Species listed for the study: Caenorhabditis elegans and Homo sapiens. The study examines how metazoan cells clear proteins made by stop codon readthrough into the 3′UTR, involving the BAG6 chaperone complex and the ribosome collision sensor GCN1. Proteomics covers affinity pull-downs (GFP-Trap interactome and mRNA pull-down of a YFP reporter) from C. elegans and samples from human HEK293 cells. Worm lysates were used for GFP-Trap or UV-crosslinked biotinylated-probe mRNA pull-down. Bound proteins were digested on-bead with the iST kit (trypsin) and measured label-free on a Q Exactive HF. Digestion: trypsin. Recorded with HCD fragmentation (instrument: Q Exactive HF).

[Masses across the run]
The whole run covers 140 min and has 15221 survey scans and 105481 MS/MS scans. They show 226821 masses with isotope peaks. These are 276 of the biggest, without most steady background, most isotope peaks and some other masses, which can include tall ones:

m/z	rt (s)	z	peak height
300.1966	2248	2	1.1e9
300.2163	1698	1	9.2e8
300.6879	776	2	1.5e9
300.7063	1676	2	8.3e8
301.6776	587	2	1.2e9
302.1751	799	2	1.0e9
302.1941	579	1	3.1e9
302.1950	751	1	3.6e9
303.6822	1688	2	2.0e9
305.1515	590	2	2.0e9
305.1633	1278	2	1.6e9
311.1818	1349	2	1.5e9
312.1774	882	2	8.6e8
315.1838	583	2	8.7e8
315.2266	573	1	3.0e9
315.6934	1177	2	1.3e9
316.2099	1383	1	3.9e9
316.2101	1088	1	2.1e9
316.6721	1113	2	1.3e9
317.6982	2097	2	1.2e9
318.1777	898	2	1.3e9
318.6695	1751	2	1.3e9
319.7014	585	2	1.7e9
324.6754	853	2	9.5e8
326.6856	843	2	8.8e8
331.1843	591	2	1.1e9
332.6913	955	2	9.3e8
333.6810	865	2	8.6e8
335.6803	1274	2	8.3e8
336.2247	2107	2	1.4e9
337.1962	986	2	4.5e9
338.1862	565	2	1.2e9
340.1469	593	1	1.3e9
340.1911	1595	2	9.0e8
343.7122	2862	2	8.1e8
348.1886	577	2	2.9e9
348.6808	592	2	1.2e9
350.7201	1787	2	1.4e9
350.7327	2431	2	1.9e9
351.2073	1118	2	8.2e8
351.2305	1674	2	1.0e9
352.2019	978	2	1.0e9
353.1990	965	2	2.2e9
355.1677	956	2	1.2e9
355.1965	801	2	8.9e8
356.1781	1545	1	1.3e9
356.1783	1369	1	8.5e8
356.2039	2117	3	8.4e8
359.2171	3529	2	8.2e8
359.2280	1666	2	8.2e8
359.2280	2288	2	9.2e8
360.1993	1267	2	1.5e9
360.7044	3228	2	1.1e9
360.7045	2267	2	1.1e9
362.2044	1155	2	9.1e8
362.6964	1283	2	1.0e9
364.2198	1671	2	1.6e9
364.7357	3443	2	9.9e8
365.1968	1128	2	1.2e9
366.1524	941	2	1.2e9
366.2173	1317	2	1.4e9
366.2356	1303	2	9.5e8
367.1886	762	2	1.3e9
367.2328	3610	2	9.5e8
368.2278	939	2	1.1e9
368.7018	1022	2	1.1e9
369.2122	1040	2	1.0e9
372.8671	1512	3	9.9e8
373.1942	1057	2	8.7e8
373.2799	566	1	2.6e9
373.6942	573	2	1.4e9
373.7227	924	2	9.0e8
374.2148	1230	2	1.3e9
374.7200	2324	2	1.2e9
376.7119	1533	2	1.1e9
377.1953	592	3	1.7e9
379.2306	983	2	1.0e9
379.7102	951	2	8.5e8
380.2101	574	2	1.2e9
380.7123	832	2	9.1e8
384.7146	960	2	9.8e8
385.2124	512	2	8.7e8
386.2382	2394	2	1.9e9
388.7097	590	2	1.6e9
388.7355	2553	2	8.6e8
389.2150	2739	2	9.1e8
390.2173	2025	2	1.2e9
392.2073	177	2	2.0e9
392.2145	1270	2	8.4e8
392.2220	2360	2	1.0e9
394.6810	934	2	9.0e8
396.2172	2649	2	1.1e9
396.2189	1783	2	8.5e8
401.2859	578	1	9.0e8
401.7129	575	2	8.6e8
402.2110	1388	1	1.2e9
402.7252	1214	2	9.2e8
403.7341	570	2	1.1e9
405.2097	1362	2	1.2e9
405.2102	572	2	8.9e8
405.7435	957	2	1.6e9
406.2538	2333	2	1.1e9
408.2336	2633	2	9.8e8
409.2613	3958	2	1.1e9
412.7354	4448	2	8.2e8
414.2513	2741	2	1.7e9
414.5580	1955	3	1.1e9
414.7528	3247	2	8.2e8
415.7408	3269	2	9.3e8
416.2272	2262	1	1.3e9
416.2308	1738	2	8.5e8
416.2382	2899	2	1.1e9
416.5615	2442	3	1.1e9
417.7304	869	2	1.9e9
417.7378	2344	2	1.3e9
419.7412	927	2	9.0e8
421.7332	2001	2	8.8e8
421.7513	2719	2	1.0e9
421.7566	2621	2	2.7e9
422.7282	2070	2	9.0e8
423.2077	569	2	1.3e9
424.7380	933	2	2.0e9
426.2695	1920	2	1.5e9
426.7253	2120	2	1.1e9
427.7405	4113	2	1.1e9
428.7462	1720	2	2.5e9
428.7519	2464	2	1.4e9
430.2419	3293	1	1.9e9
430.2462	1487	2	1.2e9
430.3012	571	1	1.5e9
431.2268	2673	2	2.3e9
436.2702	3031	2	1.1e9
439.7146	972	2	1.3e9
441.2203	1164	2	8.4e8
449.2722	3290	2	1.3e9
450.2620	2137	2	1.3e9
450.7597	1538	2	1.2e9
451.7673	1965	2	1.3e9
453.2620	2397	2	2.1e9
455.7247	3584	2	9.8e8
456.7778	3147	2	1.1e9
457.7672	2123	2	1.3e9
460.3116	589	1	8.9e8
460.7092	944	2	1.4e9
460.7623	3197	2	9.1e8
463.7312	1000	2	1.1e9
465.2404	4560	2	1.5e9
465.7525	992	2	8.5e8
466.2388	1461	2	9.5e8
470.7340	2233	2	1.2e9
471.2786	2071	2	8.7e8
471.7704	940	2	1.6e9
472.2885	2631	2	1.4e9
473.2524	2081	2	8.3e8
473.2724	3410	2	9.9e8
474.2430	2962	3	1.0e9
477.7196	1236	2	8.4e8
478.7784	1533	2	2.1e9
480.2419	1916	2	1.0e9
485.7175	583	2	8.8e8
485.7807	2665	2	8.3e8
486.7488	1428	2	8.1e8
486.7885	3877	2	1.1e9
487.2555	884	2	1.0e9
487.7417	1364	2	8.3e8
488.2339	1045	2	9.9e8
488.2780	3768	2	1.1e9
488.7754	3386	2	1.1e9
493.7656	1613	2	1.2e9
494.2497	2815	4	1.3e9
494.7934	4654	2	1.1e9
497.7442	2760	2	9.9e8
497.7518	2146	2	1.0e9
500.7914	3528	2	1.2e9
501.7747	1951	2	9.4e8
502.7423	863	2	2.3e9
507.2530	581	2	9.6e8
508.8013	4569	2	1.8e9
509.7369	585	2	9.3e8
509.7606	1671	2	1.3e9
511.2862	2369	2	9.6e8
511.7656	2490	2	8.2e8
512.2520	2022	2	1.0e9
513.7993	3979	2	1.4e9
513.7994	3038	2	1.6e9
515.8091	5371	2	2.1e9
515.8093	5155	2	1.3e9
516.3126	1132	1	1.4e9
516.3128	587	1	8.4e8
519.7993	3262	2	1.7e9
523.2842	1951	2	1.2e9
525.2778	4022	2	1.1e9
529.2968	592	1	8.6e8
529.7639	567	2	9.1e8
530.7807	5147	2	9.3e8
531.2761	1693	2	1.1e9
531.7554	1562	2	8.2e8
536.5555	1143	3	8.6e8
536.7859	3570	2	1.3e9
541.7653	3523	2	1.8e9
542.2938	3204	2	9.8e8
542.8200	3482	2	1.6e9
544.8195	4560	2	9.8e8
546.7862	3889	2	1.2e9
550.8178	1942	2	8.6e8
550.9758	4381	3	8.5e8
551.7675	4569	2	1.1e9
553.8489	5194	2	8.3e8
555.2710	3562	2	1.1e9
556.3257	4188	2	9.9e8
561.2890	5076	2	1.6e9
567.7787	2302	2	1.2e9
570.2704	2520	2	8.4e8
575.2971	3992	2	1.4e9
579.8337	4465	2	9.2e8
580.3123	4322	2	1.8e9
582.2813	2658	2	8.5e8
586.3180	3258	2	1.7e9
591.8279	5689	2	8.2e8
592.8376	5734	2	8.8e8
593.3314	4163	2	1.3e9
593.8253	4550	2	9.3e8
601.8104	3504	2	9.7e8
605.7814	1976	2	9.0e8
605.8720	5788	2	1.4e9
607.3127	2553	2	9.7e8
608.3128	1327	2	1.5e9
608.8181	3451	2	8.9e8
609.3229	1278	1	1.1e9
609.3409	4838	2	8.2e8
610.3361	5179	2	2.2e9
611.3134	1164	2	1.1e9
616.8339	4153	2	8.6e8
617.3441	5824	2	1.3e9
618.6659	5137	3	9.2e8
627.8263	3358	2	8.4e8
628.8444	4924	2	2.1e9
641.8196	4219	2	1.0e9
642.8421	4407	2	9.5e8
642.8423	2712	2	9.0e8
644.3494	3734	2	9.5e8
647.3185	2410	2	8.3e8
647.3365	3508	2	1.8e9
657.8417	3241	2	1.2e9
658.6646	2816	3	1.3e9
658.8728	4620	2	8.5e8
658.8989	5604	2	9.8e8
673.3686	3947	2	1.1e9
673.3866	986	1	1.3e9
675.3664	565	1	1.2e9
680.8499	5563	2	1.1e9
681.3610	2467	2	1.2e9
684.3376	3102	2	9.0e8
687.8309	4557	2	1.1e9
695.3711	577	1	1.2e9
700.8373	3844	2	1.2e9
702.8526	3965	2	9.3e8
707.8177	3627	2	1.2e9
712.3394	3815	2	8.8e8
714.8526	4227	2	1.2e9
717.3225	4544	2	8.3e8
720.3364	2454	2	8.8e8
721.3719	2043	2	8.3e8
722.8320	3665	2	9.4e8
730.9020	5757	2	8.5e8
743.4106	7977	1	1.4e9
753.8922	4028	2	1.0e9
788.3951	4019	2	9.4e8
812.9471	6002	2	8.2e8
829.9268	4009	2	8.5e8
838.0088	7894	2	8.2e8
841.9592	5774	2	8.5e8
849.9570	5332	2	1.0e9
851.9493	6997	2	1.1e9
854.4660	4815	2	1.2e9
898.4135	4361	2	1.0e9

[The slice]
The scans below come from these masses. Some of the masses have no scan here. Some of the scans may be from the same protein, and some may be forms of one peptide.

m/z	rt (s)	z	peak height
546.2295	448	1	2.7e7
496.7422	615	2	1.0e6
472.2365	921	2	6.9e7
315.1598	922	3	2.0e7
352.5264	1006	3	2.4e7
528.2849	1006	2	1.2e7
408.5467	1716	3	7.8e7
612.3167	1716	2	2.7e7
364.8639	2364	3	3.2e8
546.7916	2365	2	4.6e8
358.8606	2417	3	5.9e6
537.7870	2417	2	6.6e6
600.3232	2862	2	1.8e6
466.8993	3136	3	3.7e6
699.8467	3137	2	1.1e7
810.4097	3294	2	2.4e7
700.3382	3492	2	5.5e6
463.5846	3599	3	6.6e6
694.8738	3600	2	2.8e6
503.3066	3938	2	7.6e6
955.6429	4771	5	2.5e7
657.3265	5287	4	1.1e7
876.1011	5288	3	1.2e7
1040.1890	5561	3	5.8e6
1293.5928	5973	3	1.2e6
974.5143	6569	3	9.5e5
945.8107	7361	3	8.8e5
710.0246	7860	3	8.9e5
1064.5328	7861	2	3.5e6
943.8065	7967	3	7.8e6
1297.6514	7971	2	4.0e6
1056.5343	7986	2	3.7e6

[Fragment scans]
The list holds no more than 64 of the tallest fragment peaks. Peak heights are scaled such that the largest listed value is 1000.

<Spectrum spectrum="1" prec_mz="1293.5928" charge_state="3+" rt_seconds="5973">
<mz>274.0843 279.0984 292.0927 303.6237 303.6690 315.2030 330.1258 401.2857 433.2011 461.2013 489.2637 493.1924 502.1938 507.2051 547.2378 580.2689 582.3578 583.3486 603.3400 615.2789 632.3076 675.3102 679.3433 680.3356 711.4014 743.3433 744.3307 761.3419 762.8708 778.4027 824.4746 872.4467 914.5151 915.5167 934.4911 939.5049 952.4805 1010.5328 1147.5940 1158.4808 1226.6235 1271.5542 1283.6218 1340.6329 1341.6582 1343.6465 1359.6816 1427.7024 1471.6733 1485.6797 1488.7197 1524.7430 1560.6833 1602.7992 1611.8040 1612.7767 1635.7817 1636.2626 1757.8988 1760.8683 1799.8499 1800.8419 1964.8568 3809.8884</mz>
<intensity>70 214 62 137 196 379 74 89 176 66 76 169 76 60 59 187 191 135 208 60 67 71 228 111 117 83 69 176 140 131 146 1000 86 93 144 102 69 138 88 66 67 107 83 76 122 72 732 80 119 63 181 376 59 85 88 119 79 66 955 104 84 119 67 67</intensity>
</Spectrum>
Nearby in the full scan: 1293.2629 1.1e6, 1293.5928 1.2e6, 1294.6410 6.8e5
Peptide: YDVDLSLTTQ(deam)DTEHDMVISTSPSGGSEADIEGPLPAK via the M+2 peak [fairly confident]
Labelled peaks: 315.20 y3, 582.36 y6, 711.40 y7, 824.47 y8, 939.50 y9, 1010.53 y10, 1226.62 y12, 1427.70 y15, 1524.74 y16, 762.87 y16++, 1611.80 y17, 1799.85 y19, 1485.68 y29++, 1636.26 y32++, 279.10 b2, 493.19 b4, 1964.86 b17, 675.31 b6-H2O, 1800.84 y19 M+1

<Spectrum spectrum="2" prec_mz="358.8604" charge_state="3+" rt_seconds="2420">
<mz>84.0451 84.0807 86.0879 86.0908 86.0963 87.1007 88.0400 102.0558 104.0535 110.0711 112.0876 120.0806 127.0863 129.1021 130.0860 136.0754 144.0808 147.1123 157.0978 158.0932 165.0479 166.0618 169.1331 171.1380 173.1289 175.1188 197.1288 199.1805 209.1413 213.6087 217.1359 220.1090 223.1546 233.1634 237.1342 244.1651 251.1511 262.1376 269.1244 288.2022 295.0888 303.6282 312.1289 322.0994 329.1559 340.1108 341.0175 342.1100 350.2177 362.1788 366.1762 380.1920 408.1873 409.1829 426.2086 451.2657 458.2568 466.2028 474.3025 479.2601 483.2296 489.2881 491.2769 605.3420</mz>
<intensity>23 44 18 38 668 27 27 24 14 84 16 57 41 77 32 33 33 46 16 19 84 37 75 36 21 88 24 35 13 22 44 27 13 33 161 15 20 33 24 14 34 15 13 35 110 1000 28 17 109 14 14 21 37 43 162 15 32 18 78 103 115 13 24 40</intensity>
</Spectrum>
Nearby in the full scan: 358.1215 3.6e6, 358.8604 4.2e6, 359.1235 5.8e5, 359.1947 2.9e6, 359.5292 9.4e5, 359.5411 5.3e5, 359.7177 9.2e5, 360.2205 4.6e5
Peptide: VHIEIGPD(-h2o)GR [fairly confident]
Labelled peaks: 175.12 y1, 329.16 y3, 426.21 y4, 213.61 y4++, 483.23 y5, 237.13 b2, 350.22 b3, 479.26 b4, 158.09 y1-NH3, 312.13 y3-NH3, 409.18 y4-NH3, 466.20 y5-NH3, 209.14 a2, 451.27 a4, 223.15 int HI-CO, 251.15 int HI, 362.18 int HIE-H2O, 380.19 int HIE, 84.05 immonium E-H2O, 86.10 immonium L/I, 102.06 immonium E, 110.07 immonium H, 112.09 immonium R-NH3, 87.10 immonium L/I M+1

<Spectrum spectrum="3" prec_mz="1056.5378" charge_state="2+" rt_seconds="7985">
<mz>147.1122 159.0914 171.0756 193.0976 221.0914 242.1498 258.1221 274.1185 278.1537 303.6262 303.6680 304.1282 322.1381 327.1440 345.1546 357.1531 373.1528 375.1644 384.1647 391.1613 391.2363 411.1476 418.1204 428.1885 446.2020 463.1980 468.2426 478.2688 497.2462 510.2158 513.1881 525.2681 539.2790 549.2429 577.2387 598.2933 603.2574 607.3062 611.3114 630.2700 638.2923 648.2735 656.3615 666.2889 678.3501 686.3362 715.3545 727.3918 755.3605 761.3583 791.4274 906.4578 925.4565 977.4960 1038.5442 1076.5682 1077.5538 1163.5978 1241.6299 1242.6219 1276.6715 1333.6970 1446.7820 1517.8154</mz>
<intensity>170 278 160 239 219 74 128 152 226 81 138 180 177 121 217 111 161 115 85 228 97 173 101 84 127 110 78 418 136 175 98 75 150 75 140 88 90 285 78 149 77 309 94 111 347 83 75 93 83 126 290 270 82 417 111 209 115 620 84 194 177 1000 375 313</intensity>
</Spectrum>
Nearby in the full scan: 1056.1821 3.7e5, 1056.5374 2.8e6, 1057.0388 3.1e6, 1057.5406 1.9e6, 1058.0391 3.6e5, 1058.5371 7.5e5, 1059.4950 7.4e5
Peptide: GYTSWAIGLSVADLAESIMK [confident]
Labelled peaks: 147.11 y1, 278.15 y2, 391.24 y3, 478.27 y4, 607.31 y5, 678.35 y6, 791.43 y7, 906.46 y8, 977.50 y9, 1076.57 y10, 1163.60 y11, 1276.67 y12, 1333.70 y13, 1446.78 y14, 1517.82 y15, 221.09 b2, 322.14 b3, 666.29 b6, 304.13 b3-H2O, 391.16 b4-H2O, 577.24 b5-H2O, 648.27 b6-H2O, 761.36 b7-H2O, 193.10 a2, 638.29 a6, 242.15 int AIG, 258.12 int WA, 274.12 int SW, 327.14 int SWA-H2O, 345.15 int SWA, 357.15 int TSW-H2O, 375.16 int TSW, 446.20 int TSWA, 159.09 immonium W

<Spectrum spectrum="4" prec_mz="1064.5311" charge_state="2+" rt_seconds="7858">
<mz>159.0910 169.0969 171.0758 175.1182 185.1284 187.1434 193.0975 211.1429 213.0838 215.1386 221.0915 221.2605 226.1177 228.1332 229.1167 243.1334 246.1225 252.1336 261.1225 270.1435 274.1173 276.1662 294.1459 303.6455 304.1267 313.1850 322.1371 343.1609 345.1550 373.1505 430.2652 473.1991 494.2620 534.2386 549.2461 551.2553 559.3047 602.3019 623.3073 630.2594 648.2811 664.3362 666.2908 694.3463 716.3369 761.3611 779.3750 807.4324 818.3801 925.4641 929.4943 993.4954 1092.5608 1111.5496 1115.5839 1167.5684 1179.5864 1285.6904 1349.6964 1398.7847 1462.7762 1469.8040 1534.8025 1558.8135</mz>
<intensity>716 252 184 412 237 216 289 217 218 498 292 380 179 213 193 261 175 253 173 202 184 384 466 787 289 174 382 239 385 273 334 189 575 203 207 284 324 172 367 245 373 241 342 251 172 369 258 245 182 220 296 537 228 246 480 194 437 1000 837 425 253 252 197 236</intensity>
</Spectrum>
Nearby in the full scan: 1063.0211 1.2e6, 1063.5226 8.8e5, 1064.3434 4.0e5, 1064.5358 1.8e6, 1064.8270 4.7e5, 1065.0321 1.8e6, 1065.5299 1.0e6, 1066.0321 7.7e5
Against scan 3, this peptide measures about 15.99 Da heavier. The peaks in common include scan 3's b2, b3 and b6. Shifted by that mass: scan 3's y2 to 294.15, y4 to 494.26, y5 to 623.31, y6 to 694.35, y7 to 807.43.
Peptide: GYTSWAIGLSVADLAESIM(ox)K [confident]
Labelled peaks: 294.15 y2, 494.26 y4, 623.31 y5, 694.35 y6, 807.43 y7, 993.50 y9, 1092.56 y10, 1179.59 y11, 1349.70 y13, 1462.78 y14, 221.09 b2, 322.14 b3, 666.29 b6, 779.38 b7, 430.27 y4-CH4SO, 559.30 y5-CH4SO, 929.49 y9-CH4SO, 1398.78 y14-CH4SO, 304.13 b3-H2O, 648.28 b6-H2O, 761.36 b7-H2O, 818.38 b8-H2O, 193.10 a2, 345.16 int SWA, 159.09 immonium W

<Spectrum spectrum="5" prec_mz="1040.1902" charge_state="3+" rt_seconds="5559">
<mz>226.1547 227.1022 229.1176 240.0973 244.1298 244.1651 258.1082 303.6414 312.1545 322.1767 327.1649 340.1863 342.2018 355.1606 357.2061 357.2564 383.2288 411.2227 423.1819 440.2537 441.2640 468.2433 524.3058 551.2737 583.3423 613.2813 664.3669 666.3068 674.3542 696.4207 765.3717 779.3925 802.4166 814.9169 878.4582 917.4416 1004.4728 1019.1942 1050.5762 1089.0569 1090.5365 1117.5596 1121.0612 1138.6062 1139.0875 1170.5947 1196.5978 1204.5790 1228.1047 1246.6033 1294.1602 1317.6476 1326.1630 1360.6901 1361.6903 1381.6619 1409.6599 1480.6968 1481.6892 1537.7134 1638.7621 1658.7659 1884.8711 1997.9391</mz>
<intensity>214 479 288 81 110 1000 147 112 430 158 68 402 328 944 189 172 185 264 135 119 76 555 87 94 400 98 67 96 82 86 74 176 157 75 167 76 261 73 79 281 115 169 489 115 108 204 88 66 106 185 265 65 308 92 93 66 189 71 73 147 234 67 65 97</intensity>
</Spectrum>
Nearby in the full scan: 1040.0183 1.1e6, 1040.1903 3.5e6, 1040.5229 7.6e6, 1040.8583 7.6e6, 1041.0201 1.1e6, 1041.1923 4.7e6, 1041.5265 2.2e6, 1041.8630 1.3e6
Peptide: LPEQPVDVPSEIADSSM(ox)TRPQELPELPK [fairly confident]
Labelled peaks: 244.17 y2, 583.34 y5, 696.42 y6, 1050.58 y9, 814.92 y14++, 1121.06 y20++, 1170.59 y21++, 1228.10 y22++, 1326.16 y24++, 340.19 b3, 468.24 b4, 664.37 b6, 779.39 b7, 878.46 b8, 1381.66 b25++, 226.15 y2-H2O, 1089.06 y20-CH4SO++, 1294.16 y24-CH4SO++, 1317.65 y24-NH3++, 322.18 b3-H2O, 312.15 int PVD, 355.16 int PEQ, 411.22 int PVDV, 613.28 int PSEIAD, 666.31 int PEQPVD
Likely co-fragmented peptide: DLLVTGAYEISDQSGGAGGLR, 2+, precursor 1040.01. Ions: 229.12 b2, 342.20 b3, 674.35 y8, 802.42 y9, 917.44 y10, 1004.47 y11, 1117.56 y12, 1246.60 y13, 1409.66 y14, 1480.70 y15, 1537.71 y16, 1638.76 y17

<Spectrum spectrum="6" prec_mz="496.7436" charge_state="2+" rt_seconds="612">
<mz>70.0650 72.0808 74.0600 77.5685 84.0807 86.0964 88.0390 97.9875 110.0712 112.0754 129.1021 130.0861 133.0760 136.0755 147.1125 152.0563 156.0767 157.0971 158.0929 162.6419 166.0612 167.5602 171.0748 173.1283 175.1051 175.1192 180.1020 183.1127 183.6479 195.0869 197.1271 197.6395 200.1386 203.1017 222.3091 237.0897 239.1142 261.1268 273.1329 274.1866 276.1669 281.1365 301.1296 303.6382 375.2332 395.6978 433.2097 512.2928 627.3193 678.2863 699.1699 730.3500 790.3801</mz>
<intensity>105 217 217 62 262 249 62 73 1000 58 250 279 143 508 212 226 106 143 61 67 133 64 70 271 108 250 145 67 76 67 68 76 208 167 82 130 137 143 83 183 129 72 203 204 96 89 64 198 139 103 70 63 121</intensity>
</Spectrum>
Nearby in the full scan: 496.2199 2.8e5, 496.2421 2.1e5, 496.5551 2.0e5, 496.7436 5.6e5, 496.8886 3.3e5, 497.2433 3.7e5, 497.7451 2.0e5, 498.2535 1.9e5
Peptide: TTYDHVTR [confident]
Labelled peaks: 175.12 y1, 276.17 y2, 375.23 y3, 512.29 y4, 627.32 y5, 790.38 y6, 395.70 y6++, 203.10 b2, 158.09 y1-NH3, 74.06 a1, 175.11 a2, 72.08 immonium V, 88.04 immonium D, 110.07 immonium H, 136.08 immonium Y

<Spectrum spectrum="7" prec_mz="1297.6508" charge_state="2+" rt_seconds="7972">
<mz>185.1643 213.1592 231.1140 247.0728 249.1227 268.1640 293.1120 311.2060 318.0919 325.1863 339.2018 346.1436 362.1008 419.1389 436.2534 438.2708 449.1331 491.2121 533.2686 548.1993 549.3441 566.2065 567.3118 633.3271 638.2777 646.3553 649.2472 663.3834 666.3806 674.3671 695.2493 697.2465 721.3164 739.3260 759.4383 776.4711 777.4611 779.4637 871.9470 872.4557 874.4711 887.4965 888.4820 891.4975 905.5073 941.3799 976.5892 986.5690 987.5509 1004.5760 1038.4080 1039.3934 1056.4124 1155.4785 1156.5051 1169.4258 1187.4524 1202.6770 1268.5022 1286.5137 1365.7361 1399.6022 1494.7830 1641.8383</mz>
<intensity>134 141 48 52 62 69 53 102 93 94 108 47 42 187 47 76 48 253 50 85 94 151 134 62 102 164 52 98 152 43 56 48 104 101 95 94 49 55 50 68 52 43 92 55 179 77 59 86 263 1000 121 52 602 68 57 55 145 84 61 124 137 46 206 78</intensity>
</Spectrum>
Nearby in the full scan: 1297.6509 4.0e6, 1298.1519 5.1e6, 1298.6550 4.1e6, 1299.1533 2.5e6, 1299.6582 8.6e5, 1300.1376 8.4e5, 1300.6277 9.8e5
Peptide: no confident match

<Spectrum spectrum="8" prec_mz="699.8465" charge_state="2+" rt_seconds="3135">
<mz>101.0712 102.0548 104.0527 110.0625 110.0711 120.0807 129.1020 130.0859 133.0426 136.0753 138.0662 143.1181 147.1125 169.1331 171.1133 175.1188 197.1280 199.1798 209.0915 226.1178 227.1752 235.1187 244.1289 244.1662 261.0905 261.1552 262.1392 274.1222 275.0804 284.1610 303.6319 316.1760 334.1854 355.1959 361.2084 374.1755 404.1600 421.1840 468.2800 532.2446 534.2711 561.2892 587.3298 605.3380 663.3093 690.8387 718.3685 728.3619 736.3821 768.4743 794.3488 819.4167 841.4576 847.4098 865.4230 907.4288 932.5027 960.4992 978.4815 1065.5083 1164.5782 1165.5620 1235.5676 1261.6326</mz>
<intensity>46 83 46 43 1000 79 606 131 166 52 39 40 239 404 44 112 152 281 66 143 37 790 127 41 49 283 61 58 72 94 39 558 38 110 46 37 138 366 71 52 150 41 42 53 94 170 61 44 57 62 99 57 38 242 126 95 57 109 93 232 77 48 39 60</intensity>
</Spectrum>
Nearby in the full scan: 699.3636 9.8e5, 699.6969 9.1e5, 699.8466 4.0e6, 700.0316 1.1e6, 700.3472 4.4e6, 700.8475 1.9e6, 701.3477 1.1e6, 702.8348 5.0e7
Peptide: HPVSALMEIC(cam)NK [confident]
Labelled peaks: 147.11 y1, 261.16 y2, 421.18 y3, 534.27 y4, 663.31 y5, 794.35 y6, 907.43 y7, 978.48 y8, 1065.51 y9, 1164.58 y10, 1261.63 y11, 235.12 b2, 334.19 b3, 605.34 b6, 736.38 b7, 865.42 b8, 129.10 y1-H2O, 130.09 y1-NH3, 244.13 y2-NH3, 404.16 y3-NH3, 316.18 b3-H2O, 587.33 b6-H2O, 718.37 b7-H2O, 847.41 b8-H2O, 960.50 b9-H2O, 1235.57 b11-NH3, 690.84 p-H2O++, 169.13 int PV-CO, 197.13 int PV, 261.09 int ME, 274.12 int IC(cam), 275.08 int C(cam)N, 284.16 int PVS, 355.20 int PVSA, 374.18 int LME, 468.28 int PVSAL, 102.05 immonium E, 104.05 immonium M, 110.07 immonium H, 133.04 immonium C(cam)

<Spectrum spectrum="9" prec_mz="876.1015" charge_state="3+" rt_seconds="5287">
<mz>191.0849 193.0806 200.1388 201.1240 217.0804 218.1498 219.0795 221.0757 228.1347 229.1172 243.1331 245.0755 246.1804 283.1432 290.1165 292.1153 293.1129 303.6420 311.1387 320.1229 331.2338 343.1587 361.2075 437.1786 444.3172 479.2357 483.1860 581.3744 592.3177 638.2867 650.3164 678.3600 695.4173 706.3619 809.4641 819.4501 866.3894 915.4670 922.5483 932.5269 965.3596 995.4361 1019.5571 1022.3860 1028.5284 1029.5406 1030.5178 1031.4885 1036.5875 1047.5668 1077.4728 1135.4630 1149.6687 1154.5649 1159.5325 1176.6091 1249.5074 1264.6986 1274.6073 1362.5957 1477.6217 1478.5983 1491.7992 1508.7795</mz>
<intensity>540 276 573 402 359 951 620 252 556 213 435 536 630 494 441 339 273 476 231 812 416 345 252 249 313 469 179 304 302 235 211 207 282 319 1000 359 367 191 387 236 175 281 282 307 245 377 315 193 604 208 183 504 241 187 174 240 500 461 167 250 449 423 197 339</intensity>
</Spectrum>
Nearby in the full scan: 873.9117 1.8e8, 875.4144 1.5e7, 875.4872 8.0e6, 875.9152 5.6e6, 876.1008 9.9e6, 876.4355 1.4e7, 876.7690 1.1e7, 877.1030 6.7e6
Peptide: GDFYESEHGINIDLNINNHLIAK [confident]
Labelled peaks: 218.15 y2, 331.23 y3, 444.32 y4, 581.37 y5, 695.42 y6, 809.46 y7, 922.55 y8, 1036.59 y9, 1149.67 y10, 1264.70 y11, 320.12 b3, 483.19 b4, 965.36 b8, 1022.39 b9, 1135.46 b10, 1249.51 b11, 1362.60 b12, 1477.62 b13, 200.14 y2-H2O, 201.12 y2-NH3, 1019.56 y9-NH3, 343.16 int NID, 479.24 int INNH

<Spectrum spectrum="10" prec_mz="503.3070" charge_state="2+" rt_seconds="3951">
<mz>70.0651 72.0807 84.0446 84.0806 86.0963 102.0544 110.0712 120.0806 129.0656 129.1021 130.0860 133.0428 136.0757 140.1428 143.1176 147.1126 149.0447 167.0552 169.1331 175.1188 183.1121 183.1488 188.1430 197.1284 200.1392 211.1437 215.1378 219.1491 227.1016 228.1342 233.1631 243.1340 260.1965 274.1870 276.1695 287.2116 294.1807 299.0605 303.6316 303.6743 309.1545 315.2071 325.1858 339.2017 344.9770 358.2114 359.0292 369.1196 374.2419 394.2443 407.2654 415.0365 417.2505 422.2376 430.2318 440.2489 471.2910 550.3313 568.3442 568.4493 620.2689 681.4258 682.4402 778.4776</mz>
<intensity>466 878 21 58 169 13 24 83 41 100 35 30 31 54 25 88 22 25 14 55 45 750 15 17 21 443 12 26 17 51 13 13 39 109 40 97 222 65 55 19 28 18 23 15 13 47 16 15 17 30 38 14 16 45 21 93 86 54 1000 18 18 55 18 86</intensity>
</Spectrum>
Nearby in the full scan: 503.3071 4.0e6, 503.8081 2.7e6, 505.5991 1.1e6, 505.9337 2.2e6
Peptide: AGVPLPPNLK [confident]
Labelled peaks: 147.11 y1, 260.20 y2, 374.24 y3, 471.29 y4, 568.34 y5, 681.43 y6, 778.48 y7, 129.07 b2, 228.13 b3, 325.19 b4, 129.10 y1-H2O, 130.09 y1-NH3, 200.14 a3, 169.13 int VP-CO, 183.15 int PL-CO, 197.13 int VP, 211.14 int PL, 309.15 int PPN, 407.27 int VPLP, 422.24 int LPPN, 70.07 immonium P, 72.08 immonium V, 84.08 immonium K-NH3, 86.10 immonium L/I

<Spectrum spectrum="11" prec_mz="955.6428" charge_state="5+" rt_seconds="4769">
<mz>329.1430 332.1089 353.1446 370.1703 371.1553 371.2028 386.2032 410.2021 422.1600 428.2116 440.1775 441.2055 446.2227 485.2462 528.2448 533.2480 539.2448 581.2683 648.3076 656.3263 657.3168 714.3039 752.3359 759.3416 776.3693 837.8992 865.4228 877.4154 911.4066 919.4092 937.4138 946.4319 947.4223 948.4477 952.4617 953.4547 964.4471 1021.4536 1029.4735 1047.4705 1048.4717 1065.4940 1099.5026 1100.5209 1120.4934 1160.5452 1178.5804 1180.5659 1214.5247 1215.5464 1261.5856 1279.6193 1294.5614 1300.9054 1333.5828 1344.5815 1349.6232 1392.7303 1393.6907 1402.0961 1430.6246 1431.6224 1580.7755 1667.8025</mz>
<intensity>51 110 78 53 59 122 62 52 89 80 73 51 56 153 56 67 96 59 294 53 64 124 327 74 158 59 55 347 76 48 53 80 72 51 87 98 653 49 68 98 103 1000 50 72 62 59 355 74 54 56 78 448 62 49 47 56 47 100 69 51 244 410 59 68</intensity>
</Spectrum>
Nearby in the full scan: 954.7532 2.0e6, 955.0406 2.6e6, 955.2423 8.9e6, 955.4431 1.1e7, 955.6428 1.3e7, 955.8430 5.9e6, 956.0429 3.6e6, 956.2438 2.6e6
Peptide: C(cam)LSPDVTPC(cam)FC(cam)TINFTLEKSFEGNVFM(ox)YYGLSNFYQNHR via the M+2 peak [doubtful]
Labelled peaks: 1065.49 y8, 533.25 y8++, 1178.58 y9, 752.34 y18+++, 1667.80 y27++, 1047.47 y8-H2O, 1048.47 y8-NH3, 581.27 y9-NH3++, 919.41 y14-H2O++

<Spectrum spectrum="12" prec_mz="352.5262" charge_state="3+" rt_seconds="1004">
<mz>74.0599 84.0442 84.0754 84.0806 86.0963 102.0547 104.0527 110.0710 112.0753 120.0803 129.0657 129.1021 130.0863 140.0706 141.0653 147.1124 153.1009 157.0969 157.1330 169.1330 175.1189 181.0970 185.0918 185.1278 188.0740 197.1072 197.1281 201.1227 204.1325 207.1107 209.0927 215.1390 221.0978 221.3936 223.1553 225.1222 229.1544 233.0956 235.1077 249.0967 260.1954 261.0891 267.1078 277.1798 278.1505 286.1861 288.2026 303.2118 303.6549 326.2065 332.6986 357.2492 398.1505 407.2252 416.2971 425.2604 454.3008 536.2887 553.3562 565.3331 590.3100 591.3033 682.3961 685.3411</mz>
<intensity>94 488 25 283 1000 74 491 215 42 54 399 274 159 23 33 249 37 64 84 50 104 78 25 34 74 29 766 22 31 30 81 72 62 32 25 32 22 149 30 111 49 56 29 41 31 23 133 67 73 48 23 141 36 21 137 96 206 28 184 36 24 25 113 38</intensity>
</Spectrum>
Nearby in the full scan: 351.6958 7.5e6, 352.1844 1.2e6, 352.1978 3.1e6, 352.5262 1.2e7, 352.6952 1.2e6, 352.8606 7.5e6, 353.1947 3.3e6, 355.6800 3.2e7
Peptide: EIMEHIRK [confident]
Labelled peaks: 147.11 y1, 74.06 y1++, 303.21 y2, 416.30 y3, 553.36 y4, 277.18 y4++, 682.40 y5, 407.23 y6++, 129.10 y1-H2O, 130.09 y1-NH3, 286.19 y2-NH3, 332.70 y5-H2O++, 225.12 b2-H2O, 102.05 a1, 215.14 a2, 398.15 int MEH, 536.29 int EHIR, 84.04 immonium E-H2O, 84.08 immonium K-NH3, 86.10 immonium L/I, 104.05 immonium M, 110.07 immonium H

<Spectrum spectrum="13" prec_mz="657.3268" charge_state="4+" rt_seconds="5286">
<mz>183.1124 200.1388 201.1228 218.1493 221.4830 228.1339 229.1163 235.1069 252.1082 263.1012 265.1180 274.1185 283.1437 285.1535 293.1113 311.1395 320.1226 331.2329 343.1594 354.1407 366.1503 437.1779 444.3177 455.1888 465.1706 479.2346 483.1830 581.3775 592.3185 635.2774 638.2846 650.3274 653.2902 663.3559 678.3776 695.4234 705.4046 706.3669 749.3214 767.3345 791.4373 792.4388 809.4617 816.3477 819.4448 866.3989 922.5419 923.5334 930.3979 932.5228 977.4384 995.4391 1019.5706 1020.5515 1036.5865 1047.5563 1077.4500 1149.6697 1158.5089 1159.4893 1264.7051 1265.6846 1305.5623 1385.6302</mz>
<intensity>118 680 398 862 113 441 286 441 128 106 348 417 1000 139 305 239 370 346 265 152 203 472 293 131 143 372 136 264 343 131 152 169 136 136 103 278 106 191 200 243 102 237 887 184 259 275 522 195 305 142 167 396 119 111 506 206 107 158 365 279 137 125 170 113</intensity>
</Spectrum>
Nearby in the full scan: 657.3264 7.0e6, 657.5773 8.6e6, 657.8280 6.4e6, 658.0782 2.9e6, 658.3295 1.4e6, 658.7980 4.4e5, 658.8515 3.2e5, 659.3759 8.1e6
Same neutral mass as scan 9, in a different charge state and at about the same time. The peaks in common include that scan's y4, y5, y6, y7, y8, y9, y10 and y11.
Peptide: GDFYESEHGINIDLNINNHLIAK [confident]
Labelled peaks: 218.15 y2, 331.23 y3, 444.32 y4, 581.38 y5, 695.42 y6, 809.46 y7, 922.54 y8, 1036.59 y9, 1149.67 y10, 1264.71 y11, 320.12 b3, 483.18 b4, 200.14 y2-H2O, 201.12 y2-NH3, 792.44 y7-NH3, 1019.57 y9-NH3, 465.17 b4-H2O, 455.19 a4, 285.15 int GIN, 343.16 int NID, 354.14 int SEH, 366.15 int NNH, 479.23 int INNH

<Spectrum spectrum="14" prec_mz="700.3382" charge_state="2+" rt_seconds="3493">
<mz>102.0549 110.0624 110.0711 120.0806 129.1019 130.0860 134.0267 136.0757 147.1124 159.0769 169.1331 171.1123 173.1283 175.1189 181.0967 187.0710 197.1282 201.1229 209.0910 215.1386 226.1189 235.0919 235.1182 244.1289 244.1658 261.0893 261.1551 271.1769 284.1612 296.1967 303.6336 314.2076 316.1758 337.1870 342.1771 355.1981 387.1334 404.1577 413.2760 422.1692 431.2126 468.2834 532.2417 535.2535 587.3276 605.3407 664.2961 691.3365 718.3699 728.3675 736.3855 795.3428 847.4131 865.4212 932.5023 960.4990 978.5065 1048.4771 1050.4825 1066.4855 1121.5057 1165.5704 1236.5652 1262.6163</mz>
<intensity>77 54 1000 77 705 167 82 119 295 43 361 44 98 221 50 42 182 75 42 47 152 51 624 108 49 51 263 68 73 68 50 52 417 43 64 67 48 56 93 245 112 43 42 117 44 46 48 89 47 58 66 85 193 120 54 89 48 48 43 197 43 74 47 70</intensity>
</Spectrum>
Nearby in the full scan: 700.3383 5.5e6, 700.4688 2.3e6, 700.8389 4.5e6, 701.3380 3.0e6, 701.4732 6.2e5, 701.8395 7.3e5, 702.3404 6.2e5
Against scan 8, this peptide measures about 0.98 Da heavier. Recurring here: scan 8's b2, b6, b7, b8 and y1. Moved by the same mass: that scan's y3 to 422.17, y4 to 535.25, y5 to 664.30, y6 to 795.34, y9 to 1066.49.
Peptide: HPVSALMEIC(cam)N(deam)K [confident]
Labelled peaks: 147.11 y1, 422.17 y3, 535.25 y4, 664.30 y5, 795.34 y6, 1066.49 y9, 1262.62 y11, 235.12 b2, 605.34 b6, 736.39 b7, 865.42 b8, 978.51 b9, 129.10 y1-H2O, 130.09 y1-NH3, 244.13 y2-H2O, 404.16 y3-H2O, 1048.48 y9-H2O, 316.18 b3-H2O, 587.33 b6-H2O, 718.37 b7-H2O, 847.41 b8-H2O, 960.50 b9-H2O, 691.34 p-H2O++, 159.08 int SA, 169.13 int PV-CO, 197.13 int PV, 261.09 int ME, 284.16 int PVS, 355.20 int PVSA, 468.28 int PVSAL, 102.05 immonium E, 110.07 immonium H

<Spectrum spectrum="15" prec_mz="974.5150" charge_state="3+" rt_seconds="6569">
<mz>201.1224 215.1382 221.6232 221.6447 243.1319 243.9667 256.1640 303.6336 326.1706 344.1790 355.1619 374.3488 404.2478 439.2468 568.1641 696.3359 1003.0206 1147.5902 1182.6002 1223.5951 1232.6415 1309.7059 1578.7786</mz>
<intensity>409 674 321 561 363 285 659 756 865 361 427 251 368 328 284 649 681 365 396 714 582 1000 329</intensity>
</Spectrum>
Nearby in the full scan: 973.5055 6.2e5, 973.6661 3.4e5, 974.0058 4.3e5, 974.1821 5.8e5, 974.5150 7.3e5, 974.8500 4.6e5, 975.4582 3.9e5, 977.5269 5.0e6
Peptide: ELTLTATSVPSFINHPLVC(cam)GPAFAHLK via the M+1 peak [tentative]
Labelled peaks: 1309.71 y12, 1003.02 y18++, 1232.64 y23++, 243.13 b2, 344.18 b3, 326.17 b3-H2O, 439.25 b4-H2O, 215.14 a2

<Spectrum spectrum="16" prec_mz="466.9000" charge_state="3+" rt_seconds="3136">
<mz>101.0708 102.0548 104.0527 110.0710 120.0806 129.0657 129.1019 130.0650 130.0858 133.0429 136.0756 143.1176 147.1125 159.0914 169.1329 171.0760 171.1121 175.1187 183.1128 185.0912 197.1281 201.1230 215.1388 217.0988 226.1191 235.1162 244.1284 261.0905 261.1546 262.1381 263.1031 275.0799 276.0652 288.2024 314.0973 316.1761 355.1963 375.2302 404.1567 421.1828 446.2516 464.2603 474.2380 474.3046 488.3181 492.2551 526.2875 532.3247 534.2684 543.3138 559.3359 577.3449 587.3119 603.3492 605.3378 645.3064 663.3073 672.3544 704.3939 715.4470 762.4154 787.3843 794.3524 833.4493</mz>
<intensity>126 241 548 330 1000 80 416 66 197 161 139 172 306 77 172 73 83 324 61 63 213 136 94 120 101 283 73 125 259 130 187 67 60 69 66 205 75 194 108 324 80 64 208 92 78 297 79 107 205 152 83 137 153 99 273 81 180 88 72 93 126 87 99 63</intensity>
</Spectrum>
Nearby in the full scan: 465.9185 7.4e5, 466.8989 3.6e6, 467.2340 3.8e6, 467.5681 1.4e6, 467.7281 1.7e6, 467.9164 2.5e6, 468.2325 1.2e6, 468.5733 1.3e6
Same neutral mass as scan 8, in a different charge state and at about the same time. The peaks in common include scan 8's b2, b6, y1, y2, y3, y4, y5 and y6.
Peptide: HPVSALMEIC(cam)NK [confident]
Labelled peaks: 147.11 y1, 261.15 y2, 421.18 y3, 534.27 y4, 663.31 y5, 794.35 y6, 235.12 b2, 492.26 b5, 605.34 b6, 129.10 y1-H2O, 130.09 y1-NH3, 244.13 y2-NH3, 404.16 y3-NH3, 645.31 y5-H2O, 316.18 b3-H2O, 474.24 b5-H2O, 464.26 a5, 577.34 a6, 355.20 int PVSA, 102.05 immonium E, 104.05 immonium M, 110.07 immonium H, 133.04 immonium C(cam)

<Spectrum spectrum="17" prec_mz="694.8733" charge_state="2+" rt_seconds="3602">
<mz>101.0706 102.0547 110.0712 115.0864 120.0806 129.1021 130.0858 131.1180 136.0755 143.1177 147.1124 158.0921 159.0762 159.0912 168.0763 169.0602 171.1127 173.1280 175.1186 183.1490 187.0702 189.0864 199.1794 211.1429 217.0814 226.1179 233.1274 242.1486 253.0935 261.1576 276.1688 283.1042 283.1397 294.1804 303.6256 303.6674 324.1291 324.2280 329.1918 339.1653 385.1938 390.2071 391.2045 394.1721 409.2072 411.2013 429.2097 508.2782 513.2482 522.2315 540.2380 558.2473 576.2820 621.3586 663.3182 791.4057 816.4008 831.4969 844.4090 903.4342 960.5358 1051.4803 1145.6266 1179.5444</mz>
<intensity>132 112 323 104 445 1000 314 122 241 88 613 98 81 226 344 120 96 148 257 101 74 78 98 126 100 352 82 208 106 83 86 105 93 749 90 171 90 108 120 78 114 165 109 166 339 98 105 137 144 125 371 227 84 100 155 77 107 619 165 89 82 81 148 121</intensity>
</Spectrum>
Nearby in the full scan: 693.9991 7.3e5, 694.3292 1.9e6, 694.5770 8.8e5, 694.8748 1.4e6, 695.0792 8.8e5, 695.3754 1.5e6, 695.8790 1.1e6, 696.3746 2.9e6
Peptide: EGNKEPILVDFK [confident]
Labelled peaks: 147.11 y1, 294.18 y2, 409.21 y3, 508.28 y4, 621.36 y5, 831.50 y7, 960.54 y8, 187.07 b2, 429.21 b4, 558.25 b5, 129.10 y1-H2O, 130.09 y1-NH3, 276.17 y2-H2O, 169.06 b2-H2O, 283.10 b3-H2O, 411.20 b4-H2O, 540.24 b5-H2O, 102.05 a1, 159.08 a2, 183.15 int PI-CO, 211.14 int PI, 324.23 int PIL, 120.08 immonium F

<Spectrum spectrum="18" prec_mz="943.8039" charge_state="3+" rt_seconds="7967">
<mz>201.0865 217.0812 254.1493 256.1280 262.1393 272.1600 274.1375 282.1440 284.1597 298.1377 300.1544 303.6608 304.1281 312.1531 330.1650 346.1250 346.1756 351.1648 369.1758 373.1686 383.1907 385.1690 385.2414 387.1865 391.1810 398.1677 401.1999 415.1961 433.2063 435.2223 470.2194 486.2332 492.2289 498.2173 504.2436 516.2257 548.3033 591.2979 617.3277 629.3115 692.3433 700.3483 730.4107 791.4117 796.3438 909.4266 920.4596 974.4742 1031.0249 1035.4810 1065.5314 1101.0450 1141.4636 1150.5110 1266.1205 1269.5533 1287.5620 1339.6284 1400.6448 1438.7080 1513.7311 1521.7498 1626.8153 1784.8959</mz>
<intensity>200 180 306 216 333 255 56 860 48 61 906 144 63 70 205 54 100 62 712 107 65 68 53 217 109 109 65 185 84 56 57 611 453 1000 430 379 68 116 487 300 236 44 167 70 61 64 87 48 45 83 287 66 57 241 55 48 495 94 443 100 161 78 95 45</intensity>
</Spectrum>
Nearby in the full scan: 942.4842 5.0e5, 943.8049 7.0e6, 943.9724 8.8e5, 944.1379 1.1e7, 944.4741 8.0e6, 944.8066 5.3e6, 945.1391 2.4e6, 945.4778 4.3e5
Peptide: no confident match

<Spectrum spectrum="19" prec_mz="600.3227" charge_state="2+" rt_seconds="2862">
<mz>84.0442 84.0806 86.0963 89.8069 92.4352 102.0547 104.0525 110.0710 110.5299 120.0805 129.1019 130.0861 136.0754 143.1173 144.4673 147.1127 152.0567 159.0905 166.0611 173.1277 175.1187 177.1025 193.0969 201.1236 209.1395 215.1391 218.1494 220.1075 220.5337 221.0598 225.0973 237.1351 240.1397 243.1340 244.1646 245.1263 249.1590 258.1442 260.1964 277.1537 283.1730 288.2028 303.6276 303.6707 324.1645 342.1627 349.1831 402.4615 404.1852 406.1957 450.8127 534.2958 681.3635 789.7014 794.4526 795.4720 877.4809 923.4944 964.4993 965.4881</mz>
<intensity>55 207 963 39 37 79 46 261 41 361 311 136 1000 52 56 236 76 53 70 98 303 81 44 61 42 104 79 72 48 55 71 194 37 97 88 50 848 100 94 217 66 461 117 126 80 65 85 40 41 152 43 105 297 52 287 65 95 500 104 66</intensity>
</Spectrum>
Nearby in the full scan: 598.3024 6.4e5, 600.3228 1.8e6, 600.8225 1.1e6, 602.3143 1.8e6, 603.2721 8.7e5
Peptide: YIEIFK(cam)SSR [fairly confident]
Labelled peaks: 175.12 y1, 349.18 y3, 534.30 y4, 681.36 y5, 794.45 y6, 923.49 y7, 277.15 b2, 406.20 b3, 245.13 y2-NH3, 249.16 a2, 215.14 int IE-CO, 243.13 int IE, 84.04 immonium E-H2O, 86.10 immonium L/I, 102.05 immonium E, 120.08 immonium F, 136.08 immonium Y

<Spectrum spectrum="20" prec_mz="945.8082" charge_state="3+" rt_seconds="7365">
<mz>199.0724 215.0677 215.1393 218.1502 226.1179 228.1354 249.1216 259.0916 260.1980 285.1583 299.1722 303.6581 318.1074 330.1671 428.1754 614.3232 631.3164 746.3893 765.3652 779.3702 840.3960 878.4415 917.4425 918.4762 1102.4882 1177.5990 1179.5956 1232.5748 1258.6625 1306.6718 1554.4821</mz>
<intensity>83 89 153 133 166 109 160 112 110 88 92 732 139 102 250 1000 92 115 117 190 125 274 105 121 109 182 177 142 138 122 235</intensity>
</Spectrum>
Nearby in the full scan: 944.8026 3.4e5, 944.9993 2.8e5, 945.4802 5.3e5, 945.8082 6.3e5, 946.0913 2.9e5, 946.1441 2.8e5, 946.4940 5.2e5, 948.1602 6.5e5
Peptide: FEPTVFR(cit)DTLVQGLNEAGDDLEAVAK [doubtful]; alternatively FEPTVFRDTLVQGLNEAGDDLEAVAK via the M+1 peak [doubtful]; alternatively FEPTVFRDTLVQGLN(deam)EAGDDLEAVAK [doubtful]
Labelled peaks for the leading candidate: 218.15 y2, 917.44 y9, 765.37 y15++, 878.44 b7, 1306.67 b11, 746.39 b13++, 249.12 a2

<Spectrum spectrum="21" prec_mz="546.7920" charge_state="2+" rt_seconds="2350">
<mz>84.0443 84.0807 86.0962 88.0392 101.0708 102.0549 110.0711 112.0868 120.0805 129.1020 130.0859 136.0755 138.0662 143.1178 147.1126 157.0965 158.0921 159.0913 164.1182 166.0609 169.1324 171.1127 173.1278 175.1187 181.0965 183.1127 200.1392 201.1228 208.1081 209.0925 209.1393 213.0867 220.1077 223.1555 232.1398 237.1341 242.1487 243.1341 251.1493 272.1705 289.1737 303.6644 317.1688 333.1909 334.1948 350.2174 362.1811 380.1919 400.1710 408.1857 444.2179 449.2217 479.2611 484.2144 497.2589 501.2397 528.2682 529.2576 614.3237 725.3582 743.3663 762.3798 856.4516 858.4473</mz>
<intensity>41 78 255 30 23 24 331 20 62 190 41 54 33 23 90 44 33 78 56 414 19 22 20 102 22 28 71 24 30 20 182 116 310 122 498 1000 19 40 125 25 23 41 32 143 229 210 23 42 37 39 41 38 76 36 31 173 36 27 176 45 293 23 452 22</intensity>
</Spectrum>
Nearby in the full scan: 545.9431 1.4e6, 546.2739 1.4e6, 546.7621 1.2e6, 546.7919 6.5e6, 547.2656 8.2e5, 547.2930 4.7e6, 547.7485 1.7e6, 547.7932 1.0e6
Compared with scan 2, this peptide measures about 18.01 Da heavier. The peaks in common include scan 2's b2, b3, b4 and y1. Shifted by that mass: that scan's y4 to 444.22, y5 to 501.24.
Peptide: VHIEIGPDGR [confident]
Labelled peaks: 175.12 y1, 232.14 y2, 444.22 y4, 501.24 y5, 614.32 y6, 743.37 y7, 856.45 y8, 497.26 y9++, 237.13 b2, 350.22 b3, 479.26 b4, 158.09 y1-NH3, 484.21 y5-NH3, 725.36 y7-H2O, 209.14 a2, 143.12 int IG-CO, 171.11 int IG, 213.09 int PD, 223.16 int HI-CO, 243.13 int IE, 251.15 int HI, 362.18 int HIE-H2O, 380.19 int HIE, 84.04 immonium E-H2O, 86.10 immonium L/I, 88.04 immonium D, 102.05 immonium E, 110.07 immonium H, 112.09 immonium R-NH3

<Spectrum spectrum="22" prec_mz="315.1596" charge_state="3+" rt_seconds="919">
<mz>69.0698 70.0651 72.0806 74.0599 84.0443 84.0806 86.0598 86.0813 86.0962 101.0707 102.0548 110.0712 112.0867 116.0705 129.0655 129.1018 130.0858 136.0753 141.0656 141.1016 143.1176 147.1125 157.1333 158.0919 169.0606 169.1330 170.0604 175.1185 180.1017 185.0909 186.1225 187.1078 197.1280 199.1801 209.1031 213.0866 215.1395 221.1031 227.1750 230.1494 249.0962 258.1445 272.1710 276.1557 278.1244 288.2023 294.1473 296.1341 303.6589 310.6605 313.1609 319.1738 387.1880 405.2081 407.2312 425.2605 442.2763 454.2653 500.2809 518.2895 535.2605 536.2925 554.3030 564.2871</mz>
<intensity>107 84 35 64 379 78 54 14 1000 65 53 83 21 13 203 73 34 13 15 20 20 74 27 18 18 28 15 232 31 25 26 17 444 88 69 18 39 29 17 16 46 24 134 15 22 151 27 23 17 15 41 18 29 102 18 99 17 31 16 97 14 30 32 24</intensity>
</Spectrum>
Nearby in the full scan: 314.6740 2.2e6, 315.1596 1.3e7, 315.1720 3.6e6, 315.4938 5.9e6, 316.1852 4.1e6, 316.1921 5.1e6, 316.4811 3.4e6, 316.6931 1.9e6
Peptide: EIM(ox)EHIR [confident]
Labelled peaks: 175.12 y1, 288.20 y2, 425.26 y3, 554.30 y4, 158.09 y1-NH3, 536.29 y4-H2O, 102.05 a1, 215.14 a2, 84.04 immonium E-H2O, 86.10 immonium L/I, 110.07 immonium H, 112.09 immonium R-NH3

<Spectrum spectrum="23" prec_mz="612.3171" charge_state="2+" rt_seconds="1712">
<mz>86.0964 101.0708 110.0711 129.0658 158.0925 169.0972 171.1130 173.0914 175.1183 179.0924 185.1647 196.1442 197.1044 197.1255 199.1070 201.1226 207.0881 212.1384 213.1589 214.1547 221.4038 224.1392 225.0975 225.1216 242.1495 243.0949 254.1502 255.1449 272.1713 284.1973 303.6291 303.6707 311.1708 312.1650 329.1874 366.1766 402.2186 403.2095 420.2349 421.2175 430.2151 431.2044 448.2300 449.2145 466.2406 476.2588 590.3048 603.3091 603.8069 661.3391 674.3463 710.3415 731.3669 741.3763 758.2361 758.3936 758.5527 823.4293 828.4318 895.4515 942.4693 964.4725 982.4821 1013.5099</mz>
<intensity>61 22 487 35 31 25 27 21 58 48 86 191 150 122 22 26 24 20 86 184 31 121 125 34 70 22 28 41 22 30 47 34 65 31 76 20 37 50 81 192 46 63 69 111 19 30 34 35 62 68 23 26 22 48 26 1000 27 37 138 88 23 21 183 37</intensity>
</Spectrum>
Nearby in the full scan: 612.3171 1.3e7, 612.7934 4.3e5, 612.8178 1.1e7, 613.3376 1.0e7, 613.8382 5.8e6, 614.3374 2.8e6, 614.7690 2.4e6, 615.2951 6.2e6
Peptide: QLSHPANFGPR [confident]
Labelled peaks: 175.12 y1, 272.17 y2, 476.26 y4, 590.30 y5, 661.34 y6, 758.39 y7, 982.48 y9, 242.15 b2, 466.24 b4, 895.45 b8, 448.23 b8++, 158.09 y1-NH3, 255.14 y2-NH3, 312.17 y3-NH3, 741.38 y7-NH3, 964.47 y9-H2O, 224.14 b2-H2O, 225.12 b2-NH3, 311.17 b3-H2O, 449.21 b4-NH3, 366.18 b7-NH3++, 101.07 a1, 214.15 a2, 603.31 p-H2O++, 603.81 p-NH3++, 169.10 int PA, 197.10 int SH-CO, 201.12 int LS, 207.09 int SH-H2O, 225.10 int SH, 86.10 immonium L/I, 110.07 immonium H

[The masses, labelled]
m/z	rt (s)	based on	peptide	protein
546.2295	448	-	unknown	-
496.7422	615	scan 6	TTYDHVTR	TRUB2
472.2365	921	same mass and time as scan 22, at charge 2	EIM(ox)EHIR	MRPS25
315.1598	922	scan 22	EIM(ox)EHIR	MRPS25
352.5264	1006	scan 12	EIMEHIRK	MRPS25
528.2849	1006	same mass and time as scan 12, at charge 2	EIMEHIRK	MRPS25
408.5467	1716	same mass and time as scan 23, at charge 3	QLSHPANFGPR	MRPS25
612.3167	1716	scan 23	QLSHPANFGPR	MRPS25
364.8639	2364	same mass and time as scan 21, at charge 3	VHIEIGPDGR	HNRNPH1 (or a close relative)
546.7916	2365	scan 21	VHIEIGPDGR	HNRNPH1 (or a close relative)
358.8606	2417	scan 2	VHIEIGPD(-h2o)GR	HNRNPH1 (or a close relative)
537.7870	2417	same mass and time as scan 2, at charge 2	VHIEIGPD(-h2o)GR	HNRNPH1 (or a close relative)
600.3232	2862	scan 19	YIEIFK(cam)SSR	HNRNPH1 (or a close relative)
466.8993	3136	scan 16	HPVSALMEIC(cam)NK	SON
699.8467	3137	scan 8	HPVSALMEIC(cam)NK	SON
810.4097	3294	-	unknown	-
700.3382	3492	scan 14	HPVSALMEIC(cam)N(deam)K	SON
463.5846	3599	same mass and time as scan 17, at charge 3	EGNKEPILVDFK	SON
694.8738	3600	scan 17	EGNKEPILVDFK	SON
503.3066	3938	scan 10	AGVPLPPNLK	SON
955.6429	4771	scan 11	C(cam)LSPDVTPC(cam)FC(cam)TINFTLEKSFEGNVFM(ox)YYGLSNFYQNHR via the M+2 peak (only a guess)	TMEM30A, if the peptide is right
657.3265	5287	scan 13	GDFYESEHGINIDLNINNHLIAK	SON
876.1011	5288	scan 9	GDFYESEHGINIDLNINNHLIAK	SON
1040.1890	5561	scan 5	LPEQPVDVPSEIADSSM(ox)TRPQELPELPK	SON
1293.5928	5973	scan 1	YDVDLSLTTQ(deam)DTEHDMVISTSPSGGSEADIEGPLPAK via the M+2 peak	SON
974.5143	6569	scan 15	ELTLTATSVPSFINHPLVC(cam)GPAFAHLK via the M+1 peak (uncertain)	TRUB2, if the peptide is right
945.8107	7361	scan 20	FEPTVFR(cit)DTLVQGLNEAGDDLEAVAK (only a guess)	BZW2, if the peptide is right
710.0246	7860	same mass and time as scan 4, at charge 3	GYTSWAIGLSVADLAESIM(ox)K	LDHA
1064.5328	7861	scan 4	GYTSWAIGLSVADLAESIM(ox)K	LDHA
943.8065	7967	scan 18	unknown	-
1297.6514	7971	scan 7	unknown	-
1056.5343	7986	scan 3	GYTSWAIGLSVADLAESIMK	LDHA

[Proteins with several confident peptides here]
- Scans 1, 5, 8, 9, 10, 13, 14, 16 and 17: 6 peptides of Protein SON (SON, P18583, Homo sapiens). These scans cover residues 339-366, 1521-1543, 1626-1662, 2073-2082, 2329-2340 and 2371-2382 of its 2426 residues.
- Scans 2, 19 and 21: 2 peptides of Heterogeneous nuclear ribonucleoprotein H (HNRNPH1, P31943, Homo sapiens). These scans cover residues 180-188 and 317-326 of its 449 residues. Each could also come from a close relative.
- Scans 12, 22 and 23: 3 peptides of Small ribosomal subunit protein mS25 (MRPS25, P82663, Homo sapiens). These scans cover residues 97-104 and 122-132 of its 173 residues.